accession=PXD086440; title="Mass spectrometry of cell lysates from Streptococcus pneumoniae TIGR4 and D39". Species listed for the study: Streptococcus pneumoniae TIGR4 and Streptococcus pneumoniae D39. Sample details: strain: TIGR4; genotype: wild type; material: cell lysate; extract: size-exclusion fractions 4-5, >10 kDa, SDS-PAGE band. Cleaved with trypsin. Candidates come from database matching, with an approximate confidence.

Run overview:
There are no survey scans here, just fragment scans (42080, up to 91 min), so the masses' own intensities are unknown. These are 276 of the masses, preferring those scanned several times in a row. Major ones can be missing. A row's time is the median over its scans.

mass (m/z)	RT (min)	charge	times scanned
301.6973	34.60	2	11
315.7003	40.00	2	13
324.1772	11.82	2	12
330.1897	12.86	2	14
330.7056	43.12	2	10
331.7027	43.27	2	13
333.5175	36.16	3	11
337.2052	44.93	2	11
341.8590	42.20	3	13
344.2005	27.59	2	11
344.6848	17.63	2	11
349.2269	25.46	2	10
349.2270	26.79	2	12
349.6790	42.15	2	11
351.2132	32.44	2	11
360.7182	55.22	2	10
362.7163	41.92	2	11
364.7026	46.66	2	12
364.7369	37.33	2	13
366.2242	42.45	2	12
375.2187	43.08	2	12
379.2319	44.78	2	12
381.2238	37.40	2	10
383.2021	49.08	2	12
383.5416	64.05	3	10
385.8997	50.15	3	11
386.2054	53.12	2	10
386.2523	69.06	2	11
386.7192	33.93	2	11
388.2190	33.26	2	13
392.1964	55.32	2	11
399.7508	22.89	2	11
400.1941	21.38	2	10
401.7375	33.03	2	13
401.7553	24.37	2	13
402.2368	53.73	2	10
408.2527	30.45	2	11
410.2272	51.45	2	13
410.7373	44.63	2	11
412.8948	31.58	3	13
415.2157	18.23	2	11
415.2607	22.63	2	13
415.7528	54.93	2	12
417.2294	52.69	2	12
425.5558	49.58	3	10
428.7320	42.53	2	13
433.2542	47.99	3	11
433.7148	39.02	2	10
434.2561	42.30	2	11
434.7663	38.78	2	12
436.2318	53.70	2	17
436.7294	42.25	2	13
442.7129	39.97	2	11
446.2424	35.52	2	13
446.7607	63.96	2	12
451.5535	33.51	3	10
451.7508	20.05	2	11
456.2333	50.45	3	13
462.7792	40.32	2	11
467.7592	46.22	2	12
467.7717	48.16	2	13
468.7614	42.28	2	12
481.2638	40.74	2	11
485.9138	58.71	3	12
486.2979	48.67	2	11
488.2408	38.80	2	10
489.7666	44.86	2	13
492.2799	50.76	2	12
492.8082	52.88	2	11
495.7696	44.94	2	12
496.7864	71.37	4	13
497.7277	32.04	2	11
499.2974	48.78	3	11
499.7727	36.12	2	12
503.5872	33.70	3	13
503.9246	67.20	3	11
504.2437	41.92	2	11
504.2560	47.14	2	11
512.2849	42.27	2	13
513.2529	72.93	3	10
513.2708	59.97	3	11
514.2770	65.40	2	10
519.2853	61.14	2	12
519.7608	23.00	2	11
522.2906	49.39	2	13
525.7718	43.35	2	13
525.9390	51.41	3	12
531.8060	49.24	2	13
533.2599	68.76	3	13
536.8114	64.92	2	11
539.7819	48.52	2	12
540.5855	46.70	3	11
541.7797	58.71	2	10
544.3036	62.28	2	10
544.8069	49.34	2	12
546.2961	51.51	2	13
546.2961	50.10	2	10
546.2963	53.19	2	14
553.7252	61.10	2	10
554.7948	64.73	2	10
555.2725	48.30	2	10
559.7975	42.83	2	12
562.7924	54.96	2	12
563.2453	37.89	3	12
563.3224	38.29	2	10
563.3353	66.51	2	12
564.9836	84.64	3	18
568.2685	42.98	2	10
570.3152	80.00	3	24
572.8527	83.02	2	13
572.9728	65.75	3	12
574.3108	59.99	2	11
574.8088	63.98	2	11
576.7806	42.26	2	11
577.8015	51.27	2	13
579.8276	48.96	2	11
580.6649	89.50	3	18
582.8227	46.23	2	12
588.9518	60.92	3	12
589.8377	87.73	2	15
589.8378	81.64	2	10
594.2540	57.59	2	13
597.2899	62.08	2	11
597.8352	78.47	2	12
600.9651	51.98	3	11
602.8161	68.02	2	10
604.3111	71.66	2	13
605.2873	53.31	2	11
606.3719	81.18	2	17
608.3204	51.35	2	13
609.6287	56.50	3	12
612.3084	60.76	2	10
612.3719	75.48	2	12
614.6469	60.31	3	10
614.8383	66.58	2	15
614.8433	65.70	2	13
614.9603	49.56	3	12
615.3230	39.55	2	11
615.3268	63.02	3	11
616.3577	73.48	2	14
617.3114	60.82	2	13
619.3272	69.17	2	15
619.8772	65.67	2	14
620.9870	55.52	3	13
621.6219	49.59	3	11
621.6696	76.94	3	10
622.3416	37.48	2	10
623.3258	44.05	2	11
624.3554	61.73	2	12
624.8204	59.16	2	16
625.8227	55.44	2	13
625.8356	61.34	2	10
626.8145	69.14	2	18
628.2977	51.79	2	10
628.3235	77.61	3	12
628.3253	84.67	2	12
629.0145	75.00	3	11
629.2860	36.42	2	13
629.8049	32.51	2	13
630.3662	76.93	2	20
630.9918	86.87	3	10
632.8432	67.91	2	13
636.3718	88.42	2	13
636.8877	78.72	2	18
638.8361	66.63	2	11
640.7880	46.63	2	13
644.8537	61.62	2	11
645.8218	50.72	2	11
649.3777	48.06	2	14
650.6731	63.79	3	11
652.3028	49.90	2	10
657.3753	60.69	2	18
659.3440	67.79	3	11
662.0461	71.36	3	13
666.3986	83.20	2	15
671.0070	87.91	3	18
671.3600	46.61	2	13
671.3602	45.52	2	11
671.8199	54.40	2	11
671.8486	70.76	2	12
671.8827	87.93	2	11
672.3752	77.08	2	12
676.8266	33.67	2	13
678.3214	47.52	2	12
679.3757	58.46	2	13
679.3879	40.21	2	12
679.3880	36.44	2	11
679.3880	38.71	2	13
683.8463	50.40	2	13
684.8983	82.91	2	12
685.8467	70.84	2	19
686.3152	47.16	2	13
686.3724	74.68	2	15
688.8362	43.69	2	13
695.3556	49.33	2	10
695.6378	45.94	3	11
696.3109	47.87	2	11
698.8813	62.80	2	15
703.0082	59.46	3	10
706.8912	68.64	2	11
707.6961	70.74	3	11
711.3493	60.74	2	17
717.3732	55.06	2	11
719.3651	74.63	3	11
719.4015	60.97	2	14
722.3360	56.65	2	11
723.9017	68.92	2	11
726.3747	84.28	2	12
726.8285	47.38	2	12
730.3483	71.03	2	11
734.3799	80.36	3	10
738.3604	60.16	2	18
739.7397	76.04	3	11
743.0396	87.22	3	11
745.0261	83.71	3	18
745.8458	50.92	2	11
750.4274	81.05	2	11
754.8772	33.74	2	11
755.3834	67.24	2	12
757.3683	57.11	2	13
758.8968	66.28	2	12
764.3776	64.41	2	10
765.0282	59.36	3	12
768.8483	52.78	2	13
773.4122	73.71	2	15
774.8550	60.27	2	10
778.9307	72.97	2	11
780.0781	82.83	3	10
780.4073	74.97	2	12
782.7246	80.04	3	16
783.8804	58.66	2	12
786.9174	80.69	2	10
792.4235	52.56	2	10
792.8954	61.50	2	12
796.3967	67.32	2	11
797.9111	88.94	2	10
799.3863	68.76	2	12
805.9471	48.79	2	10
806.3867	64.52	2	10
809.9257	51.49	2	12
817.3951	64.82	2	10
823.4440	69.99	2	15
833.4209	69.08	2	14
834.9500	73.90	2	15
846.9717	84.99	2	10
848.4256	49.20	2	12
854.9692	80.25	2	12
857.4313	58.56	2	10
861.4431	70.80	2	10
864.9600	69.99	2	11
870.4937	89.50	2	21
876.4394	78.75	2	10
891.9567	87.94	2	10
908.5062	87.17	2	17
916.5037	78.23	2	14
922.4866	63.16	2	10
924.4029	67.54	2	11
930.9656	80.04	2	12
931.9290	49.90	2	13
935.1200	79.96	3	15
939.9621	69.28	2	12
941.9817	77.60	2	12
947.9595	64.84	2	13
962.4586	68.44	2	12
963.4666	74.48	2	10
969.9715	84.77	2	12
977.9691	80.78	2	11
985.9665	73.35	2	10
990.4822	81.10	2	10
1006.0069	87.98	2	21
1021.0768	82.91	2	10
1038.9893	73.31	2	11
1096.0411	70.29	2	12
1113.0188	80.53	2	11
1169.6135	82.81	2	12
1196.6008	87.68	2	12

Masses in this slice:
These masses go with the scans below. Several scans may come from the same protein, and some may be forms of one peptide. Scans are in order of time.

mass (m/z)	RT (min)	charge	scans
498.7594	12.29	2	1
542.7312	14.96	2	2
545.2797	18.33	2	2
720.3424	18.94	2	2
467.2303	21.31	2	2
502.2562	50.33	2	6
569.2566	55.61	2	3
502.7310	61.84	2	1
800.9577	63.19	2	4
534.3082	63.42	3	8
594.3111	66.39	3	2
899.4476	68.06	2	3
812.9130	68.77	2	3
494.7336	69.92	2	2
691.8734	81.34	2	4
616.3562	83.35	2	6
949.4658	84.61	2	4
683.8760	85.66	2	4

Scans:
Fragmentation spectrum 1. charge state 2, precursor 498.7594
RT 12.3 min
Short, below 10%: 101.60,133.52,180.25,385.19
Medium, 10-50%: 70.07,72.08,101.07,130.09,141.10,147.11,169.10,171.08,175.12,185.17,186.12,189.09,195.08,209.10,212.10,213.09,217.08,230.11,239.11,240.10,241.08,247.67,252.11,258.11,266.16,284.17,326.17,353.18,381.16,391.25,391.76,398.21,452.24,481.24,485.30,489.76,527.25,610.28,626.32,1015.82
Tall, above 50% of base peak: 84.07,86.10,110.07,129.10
Match: QEIVENHK
Confidence: 99%
Protein: site-specific DNA-methyltransferase (adenine-specific) (SPD_0782, A0A0H2ZMF0)
Interpreted peaks: 86.10 imm L/I, 129.10 y1-H2O, 110.07 imm H, 147.11 y1, 284.17 y2, 240.10 b2-H2O, 72.08 imm V, 626.32 y5, 353.18 b3-H2O, 527.25 y4, 130.09 y1-NH3, 258.11 b2, 489.76 precursor-H2O++, 241.08 b2-NH3, 266.16 y2-H2O, 101.07 a1, 398.21 y3, 252.11 int. NH, 230.11 a2

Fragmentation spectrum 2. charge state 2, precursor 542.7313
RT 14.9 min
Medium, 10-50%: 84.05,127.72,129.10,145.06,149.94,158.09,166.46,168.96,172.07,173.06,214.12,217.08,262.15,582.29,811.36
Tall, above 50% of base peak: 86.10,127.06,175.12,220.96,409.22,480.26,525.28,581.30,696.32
Match: GDTDDTAFSR
Confidence: 99%
Protein: site-specific DNA-methyltransferase (adenine-specific) (SPD_0782, A0A0H2ZMF0)
Interpreted peaks: 175.12 y1, 581.30 y5, 480.26 y4, 409.22 y3, 217.08 int. DT, 173.06 b2, 262.15 y2, 811.36 y7, 145.06 a2, 158.09 y1-NH3

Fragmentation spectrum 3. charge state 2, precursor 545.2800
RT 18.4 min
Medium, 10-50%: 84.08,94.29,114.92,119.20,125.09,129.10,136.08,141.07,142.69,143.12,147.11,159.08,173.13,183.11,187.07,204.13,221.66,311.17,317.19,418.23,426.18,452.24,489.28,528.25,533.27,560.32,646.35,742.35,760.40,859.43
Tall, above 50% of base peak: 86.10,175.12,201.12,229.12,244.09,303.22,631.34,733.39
Match: ADGLSLDDKR
Confidence: 99%
Protein: site-specific DNA-methyltransferase (adenine-specific) (SPD_0782, A0A0H2ZMF0)
Interpreted peaks: 303.22 y2, 201.12 int. LS, 86.10 imm L/I, 733.39 y6, 244.09 b3, 175.12 y1, 229.12 int. LD, 187.07 b2, 646.35 y5, 159.08 a2, 173.13 int. LS-CO, 183.11 int. LS-H2O, 533.27 y4, 84.08 imm K-NH3

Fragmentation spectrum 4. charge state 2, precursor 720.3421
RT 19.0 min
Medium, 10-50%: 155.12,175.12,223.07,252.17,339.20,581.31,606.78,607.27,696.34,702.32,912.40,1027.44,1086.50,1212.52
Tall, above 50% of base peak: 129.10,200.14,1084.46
Match: NLKGDTDDTAFSR
Confidence: 99%
Protein: site-specific DNA-methyltransferase (adenine-specific) (SPD_0782, A0A0H2ZMF0)
Interpreted peaks: 1084.46 y10, 200.14 a2, 606.78 y11++, 581.31 y5, 912.40 y8, 175.12 y1, 1027.44 y9, 696.34 y6, 339.20 b3-NH3

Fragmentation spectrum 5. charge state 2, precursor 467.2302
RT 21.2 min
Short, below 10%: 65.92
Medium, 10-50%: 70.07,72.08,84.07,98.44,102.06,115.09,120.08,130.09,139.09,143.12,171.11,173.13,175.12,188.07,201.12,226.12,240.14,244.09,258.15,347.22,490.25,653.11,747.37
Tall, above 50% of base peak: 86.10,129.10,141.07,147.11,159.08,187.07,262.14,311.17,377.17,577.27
Relative to scan 3, this peptide measures about 156.10 Da lighter. Recurring here: that scan's b2 and b3. Moved by the same mass: that scan's y2 to 147.11 (y1 here), y4 to 377.17 (y3 here), y5 to 490.25 (y4 here).
Match: ADGLSLDDK
Confidence: 99%
Protein: site-specific DNA-methyltransferase (adenine-specific) (SPD_0782, A0A0H2ZMF0)
Interpreted peaks: 262.14 y2, 86.10 imm L/I, 187.07 b2, 147.11 y1, 159.08 a2, 129.10 y1-H2O, 377.17 y3, 244.09 b3, 173.13 int. LS-CO, 143.12 int. GL-CO, 201.12 int. LS, 130.09 y1-NH3, 490.25 y4, 171.11 int. GL, 188.07 b2 13C

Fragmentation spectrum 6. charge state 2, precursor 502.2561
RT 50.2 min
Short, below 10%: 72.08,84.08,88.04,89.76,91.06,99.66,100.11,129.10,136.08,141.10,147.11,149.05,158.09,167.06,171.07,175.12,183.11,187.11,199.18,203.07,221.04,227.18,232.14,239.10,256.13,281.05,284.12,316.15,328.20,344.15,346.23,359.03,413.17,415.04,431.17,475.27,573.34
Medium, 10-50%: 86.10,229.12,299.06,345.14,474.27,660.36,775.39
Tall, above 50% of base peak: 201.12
Match: DLDSVELGR
Confidence: 99%
Protein: site-specific DNA-methyltransferase (adenine-specific) (SPD_0782, A0A0H2ZMF0)
Interpreted peaks: 201.12 a2, 229.12 b2, 86.10 imm L/I, 474.27 y4, 775.39 y7, 660.36 y6, 175.12 y1, 573.34 y5, 232.14 y2, 431.17 b4, 344.15 b3, 72.08 imm V, 88.04 a1, 203.07 int. DS, 328.20 y3-NH3, 316.15 a3, 413.17 b4-H2O, 158.09 y1-NH3, 187.11 int. SV

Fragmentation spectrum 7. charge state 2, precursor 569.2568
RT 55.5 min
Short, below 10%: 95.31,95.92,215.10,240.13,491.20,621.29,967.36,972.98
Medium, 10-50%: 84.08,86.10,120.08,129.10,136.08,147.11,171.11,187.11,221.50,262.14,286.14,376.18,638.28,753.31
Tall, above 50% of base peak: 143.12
Match: GLDVDFDNDK
Confidence: 99%
Protein: site-specific DNA-methyltransferase (adenine-specific) (SPD_0782, A0A0H2ZMF0)
Interpreted peaks: 143.12 a2, 86.10 imm L/I, 286.14 b3, 129.10 y1-H2O, 171.11 b2, 120.08 imm F, 638.28 y5, 376.18 y3, 187.11 int. DV-CO, 753.31 y6, 84.08 imm K-NH3, 262.14 y2, 147.11 y1, 491.20 y4, 215.10 int. DV

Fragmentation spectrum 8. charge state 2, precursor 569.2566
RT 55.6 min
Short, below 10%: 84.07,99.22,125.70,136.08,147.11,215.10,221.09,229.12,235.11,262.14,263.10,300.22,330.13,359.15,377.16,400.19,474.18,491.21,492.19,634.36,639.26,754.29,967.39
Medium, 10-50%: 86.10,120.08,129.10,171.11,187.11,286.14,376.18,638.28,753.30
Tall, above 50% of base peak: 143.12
The same precursor as scan 7 and at about the same time. The peaks in common include scan 7's b2, b3, y1, y2, y3, y4, y5 and y6.
Match: GLDVDFDNDK
Confidence: 99%
Protein: site-specific DNA-methyltransferase (adenine-specific) (SPD_0782, A0A0H2ZMF0)
Interpreted peaks: 143.12 a2, 86.10 imm L/I, 171.11 b2, 286.14 b3, 376.18 y3, 638.28 y5, 753.30 y6, 129.10 y1-H2O, 120.08 imm F, 262.14 y2, 147.11 y1, 491.21 y4, 330.13 int. DVD, 215.10 int. DV, 967.39 y8, 235.11 int. DF-CO, 359.15 y3-NH3, 474.18 y4-NH3, 263.10 int. DF, 377.16 y6++

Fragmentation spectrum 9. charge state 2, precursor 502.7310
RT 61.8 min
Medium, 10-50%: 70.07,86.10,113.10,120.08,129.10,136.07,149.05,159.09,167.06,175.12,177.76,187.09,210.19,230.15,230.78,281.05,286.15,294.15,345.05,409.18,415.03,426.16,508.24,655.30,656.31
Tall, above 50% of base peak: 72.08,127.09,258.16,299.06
Match: VWFYDM[+15.9949]K
Confidence: 90%
Protein: site-specific DNA-methyltransferase (adenine-specific) (SPD_0782, A0A0H2ZMF0)
Interpreted peaks: 72.08 imm V, 258.16 a2, 294.15 y2, 129.10 y1-H2O, 286.15 b2, 159.09 imm W, 508.24 y4-CH4SO, 120.08 imm F, 409.18 y3, 136.07 imm Y

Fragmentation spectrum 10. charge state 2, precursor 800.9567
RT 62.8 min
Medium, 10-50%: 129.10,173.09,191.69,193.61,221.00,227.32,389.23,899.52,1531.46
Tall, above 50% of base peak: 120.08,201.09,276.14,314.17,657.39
Match: EAIFQINKPATLQK
Confidence: 90%
Protein: site-specific DNA-methyltransferase (adenine-specific) (SPD_0782, A0A0H2ZMF0)
Interpreted peaks: 201.09 b2, 657.39 y6, 276.14 int. FQ, 314.17 b3, 120.08 imm F, 173.09 a2, 899.52 y8, 129.10 y1-H2O

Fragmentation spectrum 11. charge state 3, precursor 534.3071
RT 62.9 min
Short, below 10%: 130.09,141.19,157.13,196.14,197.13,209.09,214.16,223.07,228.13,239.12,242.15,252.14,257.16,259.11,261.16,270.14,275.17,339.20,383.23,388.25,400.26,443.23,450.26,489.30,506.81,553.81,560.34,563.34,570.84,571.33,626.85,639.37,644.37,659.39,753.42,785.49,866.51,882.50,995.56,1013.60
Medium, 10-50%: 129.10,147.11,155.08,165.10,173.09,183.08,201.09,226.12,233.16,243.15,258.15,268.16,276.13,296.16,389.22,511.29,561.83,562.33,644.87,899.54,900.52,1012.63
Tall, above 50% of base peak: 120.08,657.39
Same neutral mass as scan 10, at another charge and at about the same time. The peaks in common include that scan's b2, y6 and y8.
Match: EAIFQINKPATLQK
Confidence: 99%
Protein: site-specific DNA-methyltransferase (adenine-specific) (SPD_0782, A0A0H2ZMF0)
Interpreted peaks: 120.08 imm F, 657.39 y6, 276.13 int. FQ, 173.09 a2, 899.54 y8, 562.33 y10-NH3++, 201.09 b2, 147.11 y1, 183.08 b2-H2O, 258.15 y2-NH3, 1012.63 y9, 561.83 y10-H2O++, 644.87 y11++ 13C, 389.22 int. IFQ, 296.16 b3-H2O, 489.30 y4, 644.37 y11++, 785.49 y7, 257.16 y2-H2O, 130.09 y1-NH3, 214.16 int. QI-CO, 275.17 y2, 270.14 int. PAT, 242.15 int. QI, 383.23 int. PATL, 882.50 y8-NH3, 388.25 y3, 639.37 y6-H2O, 228.13 int. IN, 450.26 y8++, 506.81 y9++, 560.34 y5, 443.23 b4-H2O, 570.84 y10++, 995.56 y9-NH3, 252.14 int. PAT-H2O

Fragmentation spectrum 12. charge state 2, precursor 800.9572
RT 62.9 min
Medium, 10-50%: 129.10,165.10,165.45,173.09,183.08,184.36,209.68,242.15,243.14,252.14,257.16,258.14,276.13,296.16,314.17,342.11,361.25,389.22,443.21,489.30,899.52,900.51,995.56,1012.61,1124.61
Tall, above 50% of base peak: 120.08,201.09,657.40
Same neutral mass as scan 11, in a different charge state and at about the same time. The peaks in common include that scan's b2, y4, y6, y8 and y9.
Match: EAIFQINKPATLQK
Confidence: 90%
Protein: site-specific DNA-methyltransferase (adenine-specific) (SPD_0782, A0A0H2ZMF0)
Interpreted peaks: 201.09 b2, 657.40 y6, 120.08 imm F, 314.17 b3, 899.52 y8, 1012.61 y9, 276.13 int. FQ, 258.14 y2-NH3, 183.08 b2-H2O, 257.16 y2-H2O, 173.09 a2, 129.10 y1-H2O, 489.30 y4, 296.16 b3-H2O, 242.15 int. QI, 243.14 int. NK

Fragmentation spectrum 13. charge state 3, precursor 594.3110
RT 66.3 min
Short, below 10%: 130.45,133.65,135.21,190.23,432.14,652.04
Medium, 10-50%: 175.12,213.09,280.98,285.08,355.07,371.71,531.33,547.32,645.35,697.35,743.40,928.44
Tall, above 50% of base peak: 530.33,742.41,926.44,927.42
Match: RQPISDNDIPDIIER
Confidence: 90%
Protein: site-specific DNA-methyltransferase (adenine-specific) (SPD_0782, A0A0H2ZMF0)
Interpreted peaks: 926.44 b8, 742.41 y6, 530.33 y4, 697.35 b6, 213.09 int. PD, 371.71 y6++, 645.35 y5, 175.12 y1, 432.14 int. SDND

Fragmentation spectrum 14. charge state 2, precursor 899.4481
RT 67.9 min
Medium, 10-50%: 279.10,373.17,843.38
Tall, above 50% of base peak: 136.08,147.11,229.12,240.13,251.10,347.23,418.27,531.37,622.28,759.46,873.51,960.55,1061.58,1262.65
Match: GSLDYNSTSNDLLATVK
Confidence: 99%
Protein: site-specific DNA-methyltransferase (adenine-specific) (SPD_0782, A0A0H2ZMF0)
Interpreted peaks: 136.08 imm Y, 347.23 y3, 418.27 y4, 960.55 y9, 1262.65 y12, 759.46 y7, 147.11 y1, 240.13 b3-H2O, 251.10 int. DY-CO, 1061.58 y10, 873.51 y8, 373.17 b4, 279.10 int. DY

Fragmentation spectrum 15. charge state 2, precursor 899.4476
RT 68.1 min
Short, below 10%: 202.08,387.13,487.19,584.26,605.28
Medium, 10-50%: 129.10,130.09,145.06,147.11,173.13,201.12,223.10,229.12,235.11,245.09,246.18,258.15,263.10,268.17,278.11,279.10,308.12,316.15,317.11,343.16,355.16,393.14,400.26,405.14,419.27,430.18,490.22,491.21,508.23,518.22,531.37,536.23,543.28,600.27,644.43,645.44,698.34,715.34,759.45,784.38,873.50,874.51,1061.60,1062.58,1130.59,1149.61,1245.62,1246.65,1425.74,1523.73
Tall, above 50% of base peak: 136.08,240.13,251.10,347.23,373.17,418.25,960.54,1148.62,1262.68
Same precursor as scan 14 and at about the same time. The peaks in common include scan 14's b4, y1, y3, y7, y8, y9, y10 and y12.
Match: GSLDYNSTSNDLLATVK
Confidence: 99%
Protein: site-specific DNA-methyltransferase (adenine-specific) (SPD_0782, A0A0H2ZMF0)
Interpreted peaks: 960.54 y9, 1148.62 y11, 240.13 b3-H2O, 251.10 int. DY-CO, 136.08 imm Y, 347.23 y3, 1262.68 y12, 373.17 b4, 229.12 int. LD, 1061.60 y10, 147.11 y1, 173.13 int. SL-CO, 644.43 y6, 201.12 int. SL, 279.10 int. DY, 873.50 y8, 246.18 y2, 278.11 int. YN, 145.06 b2, 355.16 b4-H2O, 129.10 y1-H2O, 759.45 y7, 1245.62 y12-NH3, 1425.74 y13, 400.26 y4-H2O, 130.09 y1-NH3, 536.23 b5, 518.22 b5-H2O, 1130.59 y11-H2O, 258.15 b3, 343.16 int. NDL, 1523.73 y14-NH3, 317.11 int. SND

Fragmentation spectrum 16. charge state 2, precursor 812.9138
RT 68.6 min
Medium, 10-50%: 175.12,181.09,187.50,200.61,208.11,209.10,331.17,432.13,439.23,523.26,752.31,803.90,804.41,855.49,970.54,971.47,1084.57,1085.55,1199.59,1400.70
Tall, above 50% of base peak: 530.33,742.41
Compared with scan 13, this peptide measures about 156.10 Da lighter. Shared peaks include scan 13's y1, y4 and y6.
Match: QPISDNDIPDIIER
Confidence: 90%
Protein: site-specific DNA-methyltransferase (adenine-specific) (SPD_0782, A0A0H2ZMF0)
Interpreted peaks: 742.41 y6, 530.33 y4, 208.11 b2-H2O, 855.49 y7, 803.90 precursor-H2O++, 804.41 precursor-NH3++, 752.31 b7-H2O, 175.12 y1, 1084.57 y9, 1199.59 y10

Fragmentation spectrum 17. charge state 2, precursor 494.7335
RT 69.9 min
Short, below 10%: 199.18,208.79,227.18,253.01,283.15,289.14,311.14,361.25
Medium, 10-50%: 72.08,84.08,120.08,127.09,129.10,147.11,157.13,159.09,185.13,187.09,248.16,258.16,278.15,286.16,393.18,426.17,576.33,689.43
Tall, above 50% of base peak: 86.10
Relative to scan 9, this peptide measures about 16.00 Da lighter. Recurring here: scan 9's b2. Moved by the same mass: that scan's y2 to 278.15, y3 to 393.18.
Match: VWFYDMK
Confidence: 90%
Protein: site-specific DNA-methyltransferase (adenine-specific) (SPD_0782, A0A0H2ZMF0)
Interpreted peaks: 72.08 imm V, 278.15 y2, 426.17 int. FYD, 258.16 a2, 147.11 y1, 129.10 y1-H2O, 393.18 y3, 120.08 imm F, 159.09 imm W, 84.08 imm K-NH3, 286.16 b2

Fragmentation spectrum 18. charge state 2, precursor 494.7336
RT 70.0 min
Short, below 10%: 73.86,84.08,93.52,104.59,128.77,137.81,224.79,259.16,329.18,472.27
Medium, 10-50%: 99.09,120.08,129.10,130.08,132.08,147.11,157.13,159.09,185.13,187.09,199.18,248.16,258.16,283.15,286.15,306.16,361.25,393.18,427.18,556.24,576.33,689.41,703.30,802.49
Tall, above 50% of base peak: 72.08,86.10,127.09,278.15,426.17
Same precursor as scan 17 and at about the same time. The peaks in common include that scan's b2, y1, y2 and y3.
Match: VWFYDMK
Confidence: 99%
Protein: site-specific DNA-methyltransferase (adenine-specific) (SPD_0782, A0A0H2ZMF0)
Interpreted peaks: 72.08 imm V, 278.15 y2, 426.17 int. FYD, 258.16 a2, 147.11 y1, 159.09 imm W, 120.08 imm F, 129.10 y1-H2O, 393.18 y3, 286.15 b2, 556.24 y4, 84.08 imm K-NH3

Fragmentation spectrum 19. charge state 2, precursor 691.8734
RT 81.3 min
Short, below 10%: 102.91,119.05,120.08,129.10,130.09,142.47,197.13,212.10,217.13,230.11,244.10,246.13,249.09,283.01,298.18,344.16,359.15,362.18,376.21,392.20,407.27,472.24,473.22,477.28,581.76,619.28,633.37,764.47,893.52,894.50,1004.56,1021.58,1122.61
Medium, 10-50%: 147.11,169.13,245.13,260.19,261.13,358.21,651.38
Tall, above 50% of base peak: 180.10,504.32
Match: LM[+15.9949]TQEIFPFIK
Confidence: 99%
Protein: site-specific DNA-methyltransferase (adenine-specific) (SPD_0782, A0A0H2ZMF0)
Interpreted peaks: 504.32 y4, 245.13 int. FP, 261.13 b2, 651.38 y5, 260.19 y2, 147.11 y1, 358.21 int. IFP, 359.15 int. TQE, 217.13 int. FP-CO, 1122.61 y9, 130.09 y1-NH3, 764.47 y6, 197.13 b2-CH4SO, 230.11 int. TQ, 893.52 y7, 120.08 imm F, 129.10 y1-H2O, 392.20 int. FPF, 362.18 b3, 407.27 y3, 344.16 b3-H2O, 1021.58 y8, 1004.56 y8-NH3, 619.28 b5, 212.10 int. TQ-H2O, 298.18 b3-CH4SO

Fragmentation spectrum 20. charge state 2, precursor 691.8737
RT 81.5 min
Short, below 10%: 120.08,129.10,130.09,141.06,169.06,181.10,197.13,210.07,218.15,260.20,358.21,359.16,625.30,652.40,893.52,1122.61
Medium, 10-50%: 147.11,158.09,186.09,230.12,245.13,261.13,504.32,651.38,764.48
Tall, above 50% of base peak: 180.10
The same precursor as scan 19 and at about the same time. Shared peaks include scan 19's b2, y1, y2, y4, y5, y6, y7 and y9.
Match: LM[+15.9949]TQEIFPFIK
Confidence: 99%
Protein: site-specific DNA-methyltransferase (adenine-specific) (SPD_0782, A0A0H2ZMF0)
Interpreted peaks: 504.32 y4, 651.38 y5, 147.11 y1, 261.13 b2, 764.48 y6, 120.08 imm F, 358.21 int. IFP, 130.09 y1-NH3, 260.20 y2, 359.16 int. TQE, 893.52 y7, 1122.61 y9, 129.10 y1-H2O, 197.13 b2-CH4SO

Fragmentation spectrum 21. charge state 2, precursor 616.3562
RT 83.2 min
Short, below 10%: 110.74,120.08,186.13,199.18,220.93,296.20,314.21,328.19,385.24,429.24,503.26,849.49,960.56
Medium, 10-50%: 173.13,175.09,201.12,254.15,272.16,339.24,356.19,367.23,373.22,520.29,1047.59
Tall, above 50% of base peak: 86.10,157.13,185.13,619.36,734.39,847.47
Match: AISILDVFPTR
Confidence: 99%
Protein: site-specific DNA-methyltransferase (adenine-specific) (SPD_0782, A0A0H2ZMF0)
Interpreted peaks: 157.13 a2, 619.36 y5, 86.10 imm L/I, 734.39 y6, 847.47 y7, 185.13 b2, 254.15 b3-H2O, 173.13 int. IS-CO, 520.29 y4, 272.16 b3, 373.22 y3, 1047.59 y9, 356.19 y3-NH3, 201.12 int. IS, 367.23 b4-H2O, 314.21 int. ISI, 960.56 y8, 429.24 int. SILD, 503.26 y4-NH3, 328.19 int. LDV, 385.24 b4, 120.08 imm F, 296.20 int. ISI-H2O

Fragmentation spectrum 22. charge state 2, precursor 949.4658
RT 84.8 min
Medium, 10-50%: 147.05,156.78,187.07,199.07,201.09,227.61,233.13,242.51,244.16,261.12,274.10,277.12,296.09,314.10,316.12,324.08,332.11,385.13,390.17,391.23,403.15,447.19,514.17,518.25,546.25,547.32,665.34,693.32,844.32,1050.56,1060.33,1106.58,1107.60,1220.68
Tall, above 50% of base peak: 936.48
Match: ESDAEFLGIPYEGVFPK
Confidence: 90%
Protein: site-specific DNA-methyltransferase (adenine-specific) (SPD_0782, A0A0H2ZMF0)
Interpreted peaks: 936.48 y8, 391.23 y3, 385.13 b4-H2O, 1106.58 y10, 546.25 int. PYEGV, 547.32 y5, 693.32 int. PYEGVF, 314.10 b3-H2O, 244.16 y2, 403.15 b4, 261.12 int. PY, 332.11 b3, 233.13 int. PY-CO, 274.10 int. SDA, 199.07 b2-H2O, 187.07 int. DA, 514.17 b5-H2O

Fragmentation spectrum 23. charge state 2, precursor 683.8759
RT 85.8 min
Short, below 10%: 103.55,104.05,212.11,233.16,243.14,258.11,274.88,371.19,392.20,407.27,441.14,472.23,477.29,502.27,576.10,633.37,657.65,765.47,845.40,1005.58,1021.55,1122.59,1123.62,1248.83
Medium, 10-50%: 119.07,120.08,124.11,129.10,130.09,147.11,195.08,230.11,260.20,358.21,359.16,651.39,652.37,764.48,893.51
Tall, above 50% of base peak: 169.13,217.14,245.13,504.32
Against scan 19, this peptide measures about 15.99 Da lighter. Recurring here: scan 19's y1, y2, y3, y4, y5, y6 and y7. Shifted by that mass: that scan's b2 to 245.13.
Match: LMTQEIFPFIK
Confidence: 99%
Protein: site-specific DNA-methyltransferase (adenine-specific) (SPD_0782, A0A0H2ZMF0)
Interpreted peaks: 504.32 y4, 217.14 a2, 245.13 b2, 651.39 y5, 358.21 int. IFP, 230.11 int. TQ, 260.20 y2, 893.51 y7, 359.16 int. TQE, 147.11 y1, 764.48 y6, 120.08 imm F, 129.10 y1-H2O, 130.09 y1-NH3, 407.27 y3, 392.20 int. FPF, 104.05 imm M, 371.19 int. QEI, 258.11 int. QE, 243.14 int. EI

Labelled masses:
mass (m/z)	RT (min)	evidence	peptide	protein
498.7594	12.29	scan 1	QEIVENHK	site-specific DNA-methyltransferase (adenine-specific) (A0A0H2ZMF0)
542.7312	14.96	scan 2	GDTDDTAFSR	site-specific DNA-methyltransferase (adenine-specific) (A0A0H2ZMF0)
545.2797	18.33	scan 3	ADGLSLDDKR	site-specific DNA-methyltransferase (adenine-specific) (A0A0H2ZMF0)
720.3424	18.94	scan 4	NLKGDTDDTAFSR	site-specific DNA-methyltransferase (adenine-specific) (A0A0H2ZMF0)
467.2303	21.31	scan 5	ADGLSLDDK	site-specific DNA-methyltransferase (adenine-specific) (A0A0H2ZMF0)
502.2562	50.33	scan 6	DLDSVELGR	site-specific DNA-methyltransferase (adenine-specific) (A0A0H2ZMF0)
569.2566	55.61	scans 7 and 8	GLDVDFDNDK	site-specific DNA-methyltransferase (adenine-specific) (A0A0H2ZMF0)
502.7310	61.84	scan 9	VWFYDM[+15.9949]K	site-specific DNA-methyltransferase (adenine-specific) (A0A0H2ZMF0)
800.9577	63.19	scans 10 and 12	EAIFQINKPATLQK	site-specific DNA-methyltransferase (adenine-specific) (A0A0H2ZMF0)
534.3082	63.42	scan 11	EAIFQINKPATLQK	site-specific DNA-methyltransferase (adenine-specific) (A0A0H2ZMF0)
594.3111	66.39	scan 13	RQPISDNDIPDIIER	site-specific DNA-methyltransferase (adenine-specific) (A0A0H2ZMF0)
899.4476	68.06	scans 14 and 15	GSLDYNSTSNDLLATVK	site-specific DNA-methyltransferase (adenine-specific) (A0A0H2ZMF0)
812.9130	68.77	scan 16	QPISDNDIPDIIER	site-specific DNA-methyltransferase (adenine-specific) (A0A0H2ZMF0)
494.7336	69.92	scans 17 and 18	VWFYDMK	site-specific DNA-methyltransferase (adenine-specific) (A0A0H2ZMF0)
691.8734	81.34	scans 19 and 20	LM[+15.9949]TQEIFPFIK	site-specific DNA-methyltransferase (adenine-specific) (A0A0H2ZMF0)
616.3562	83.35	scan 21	AISILDVFPTR	site-specific DNA-methyltransferase (adenine-specific) (A0A0H2ZMF0)
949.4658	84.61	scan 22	ESDAEFLGIPYEGVFPK	site-specific DNA-methyltransferase (adenine-specific) (A0A0H2ZMF0)
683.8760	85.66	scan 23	LMTQEIFPFIK	site-specific DNA-methyltransferase (adenine-specific) (A0A0H2ZMF0)

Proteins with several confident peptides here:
- Scans 1, 2, 3, 4, 5, 6, 7, 8, 9, 10, 11, 12, 13, 14, 15, 16, 17, 18, 19, 20, 21, 22 and 23: 15 peptides of site-specific DNA-methyltransferase (adenine-specific) (SPD_0782, A0A0H2ZMF0). These scans cover residues 40-65, 87-110, 114-148, 290-306, 349-356 and 392-422 of its 497 residues.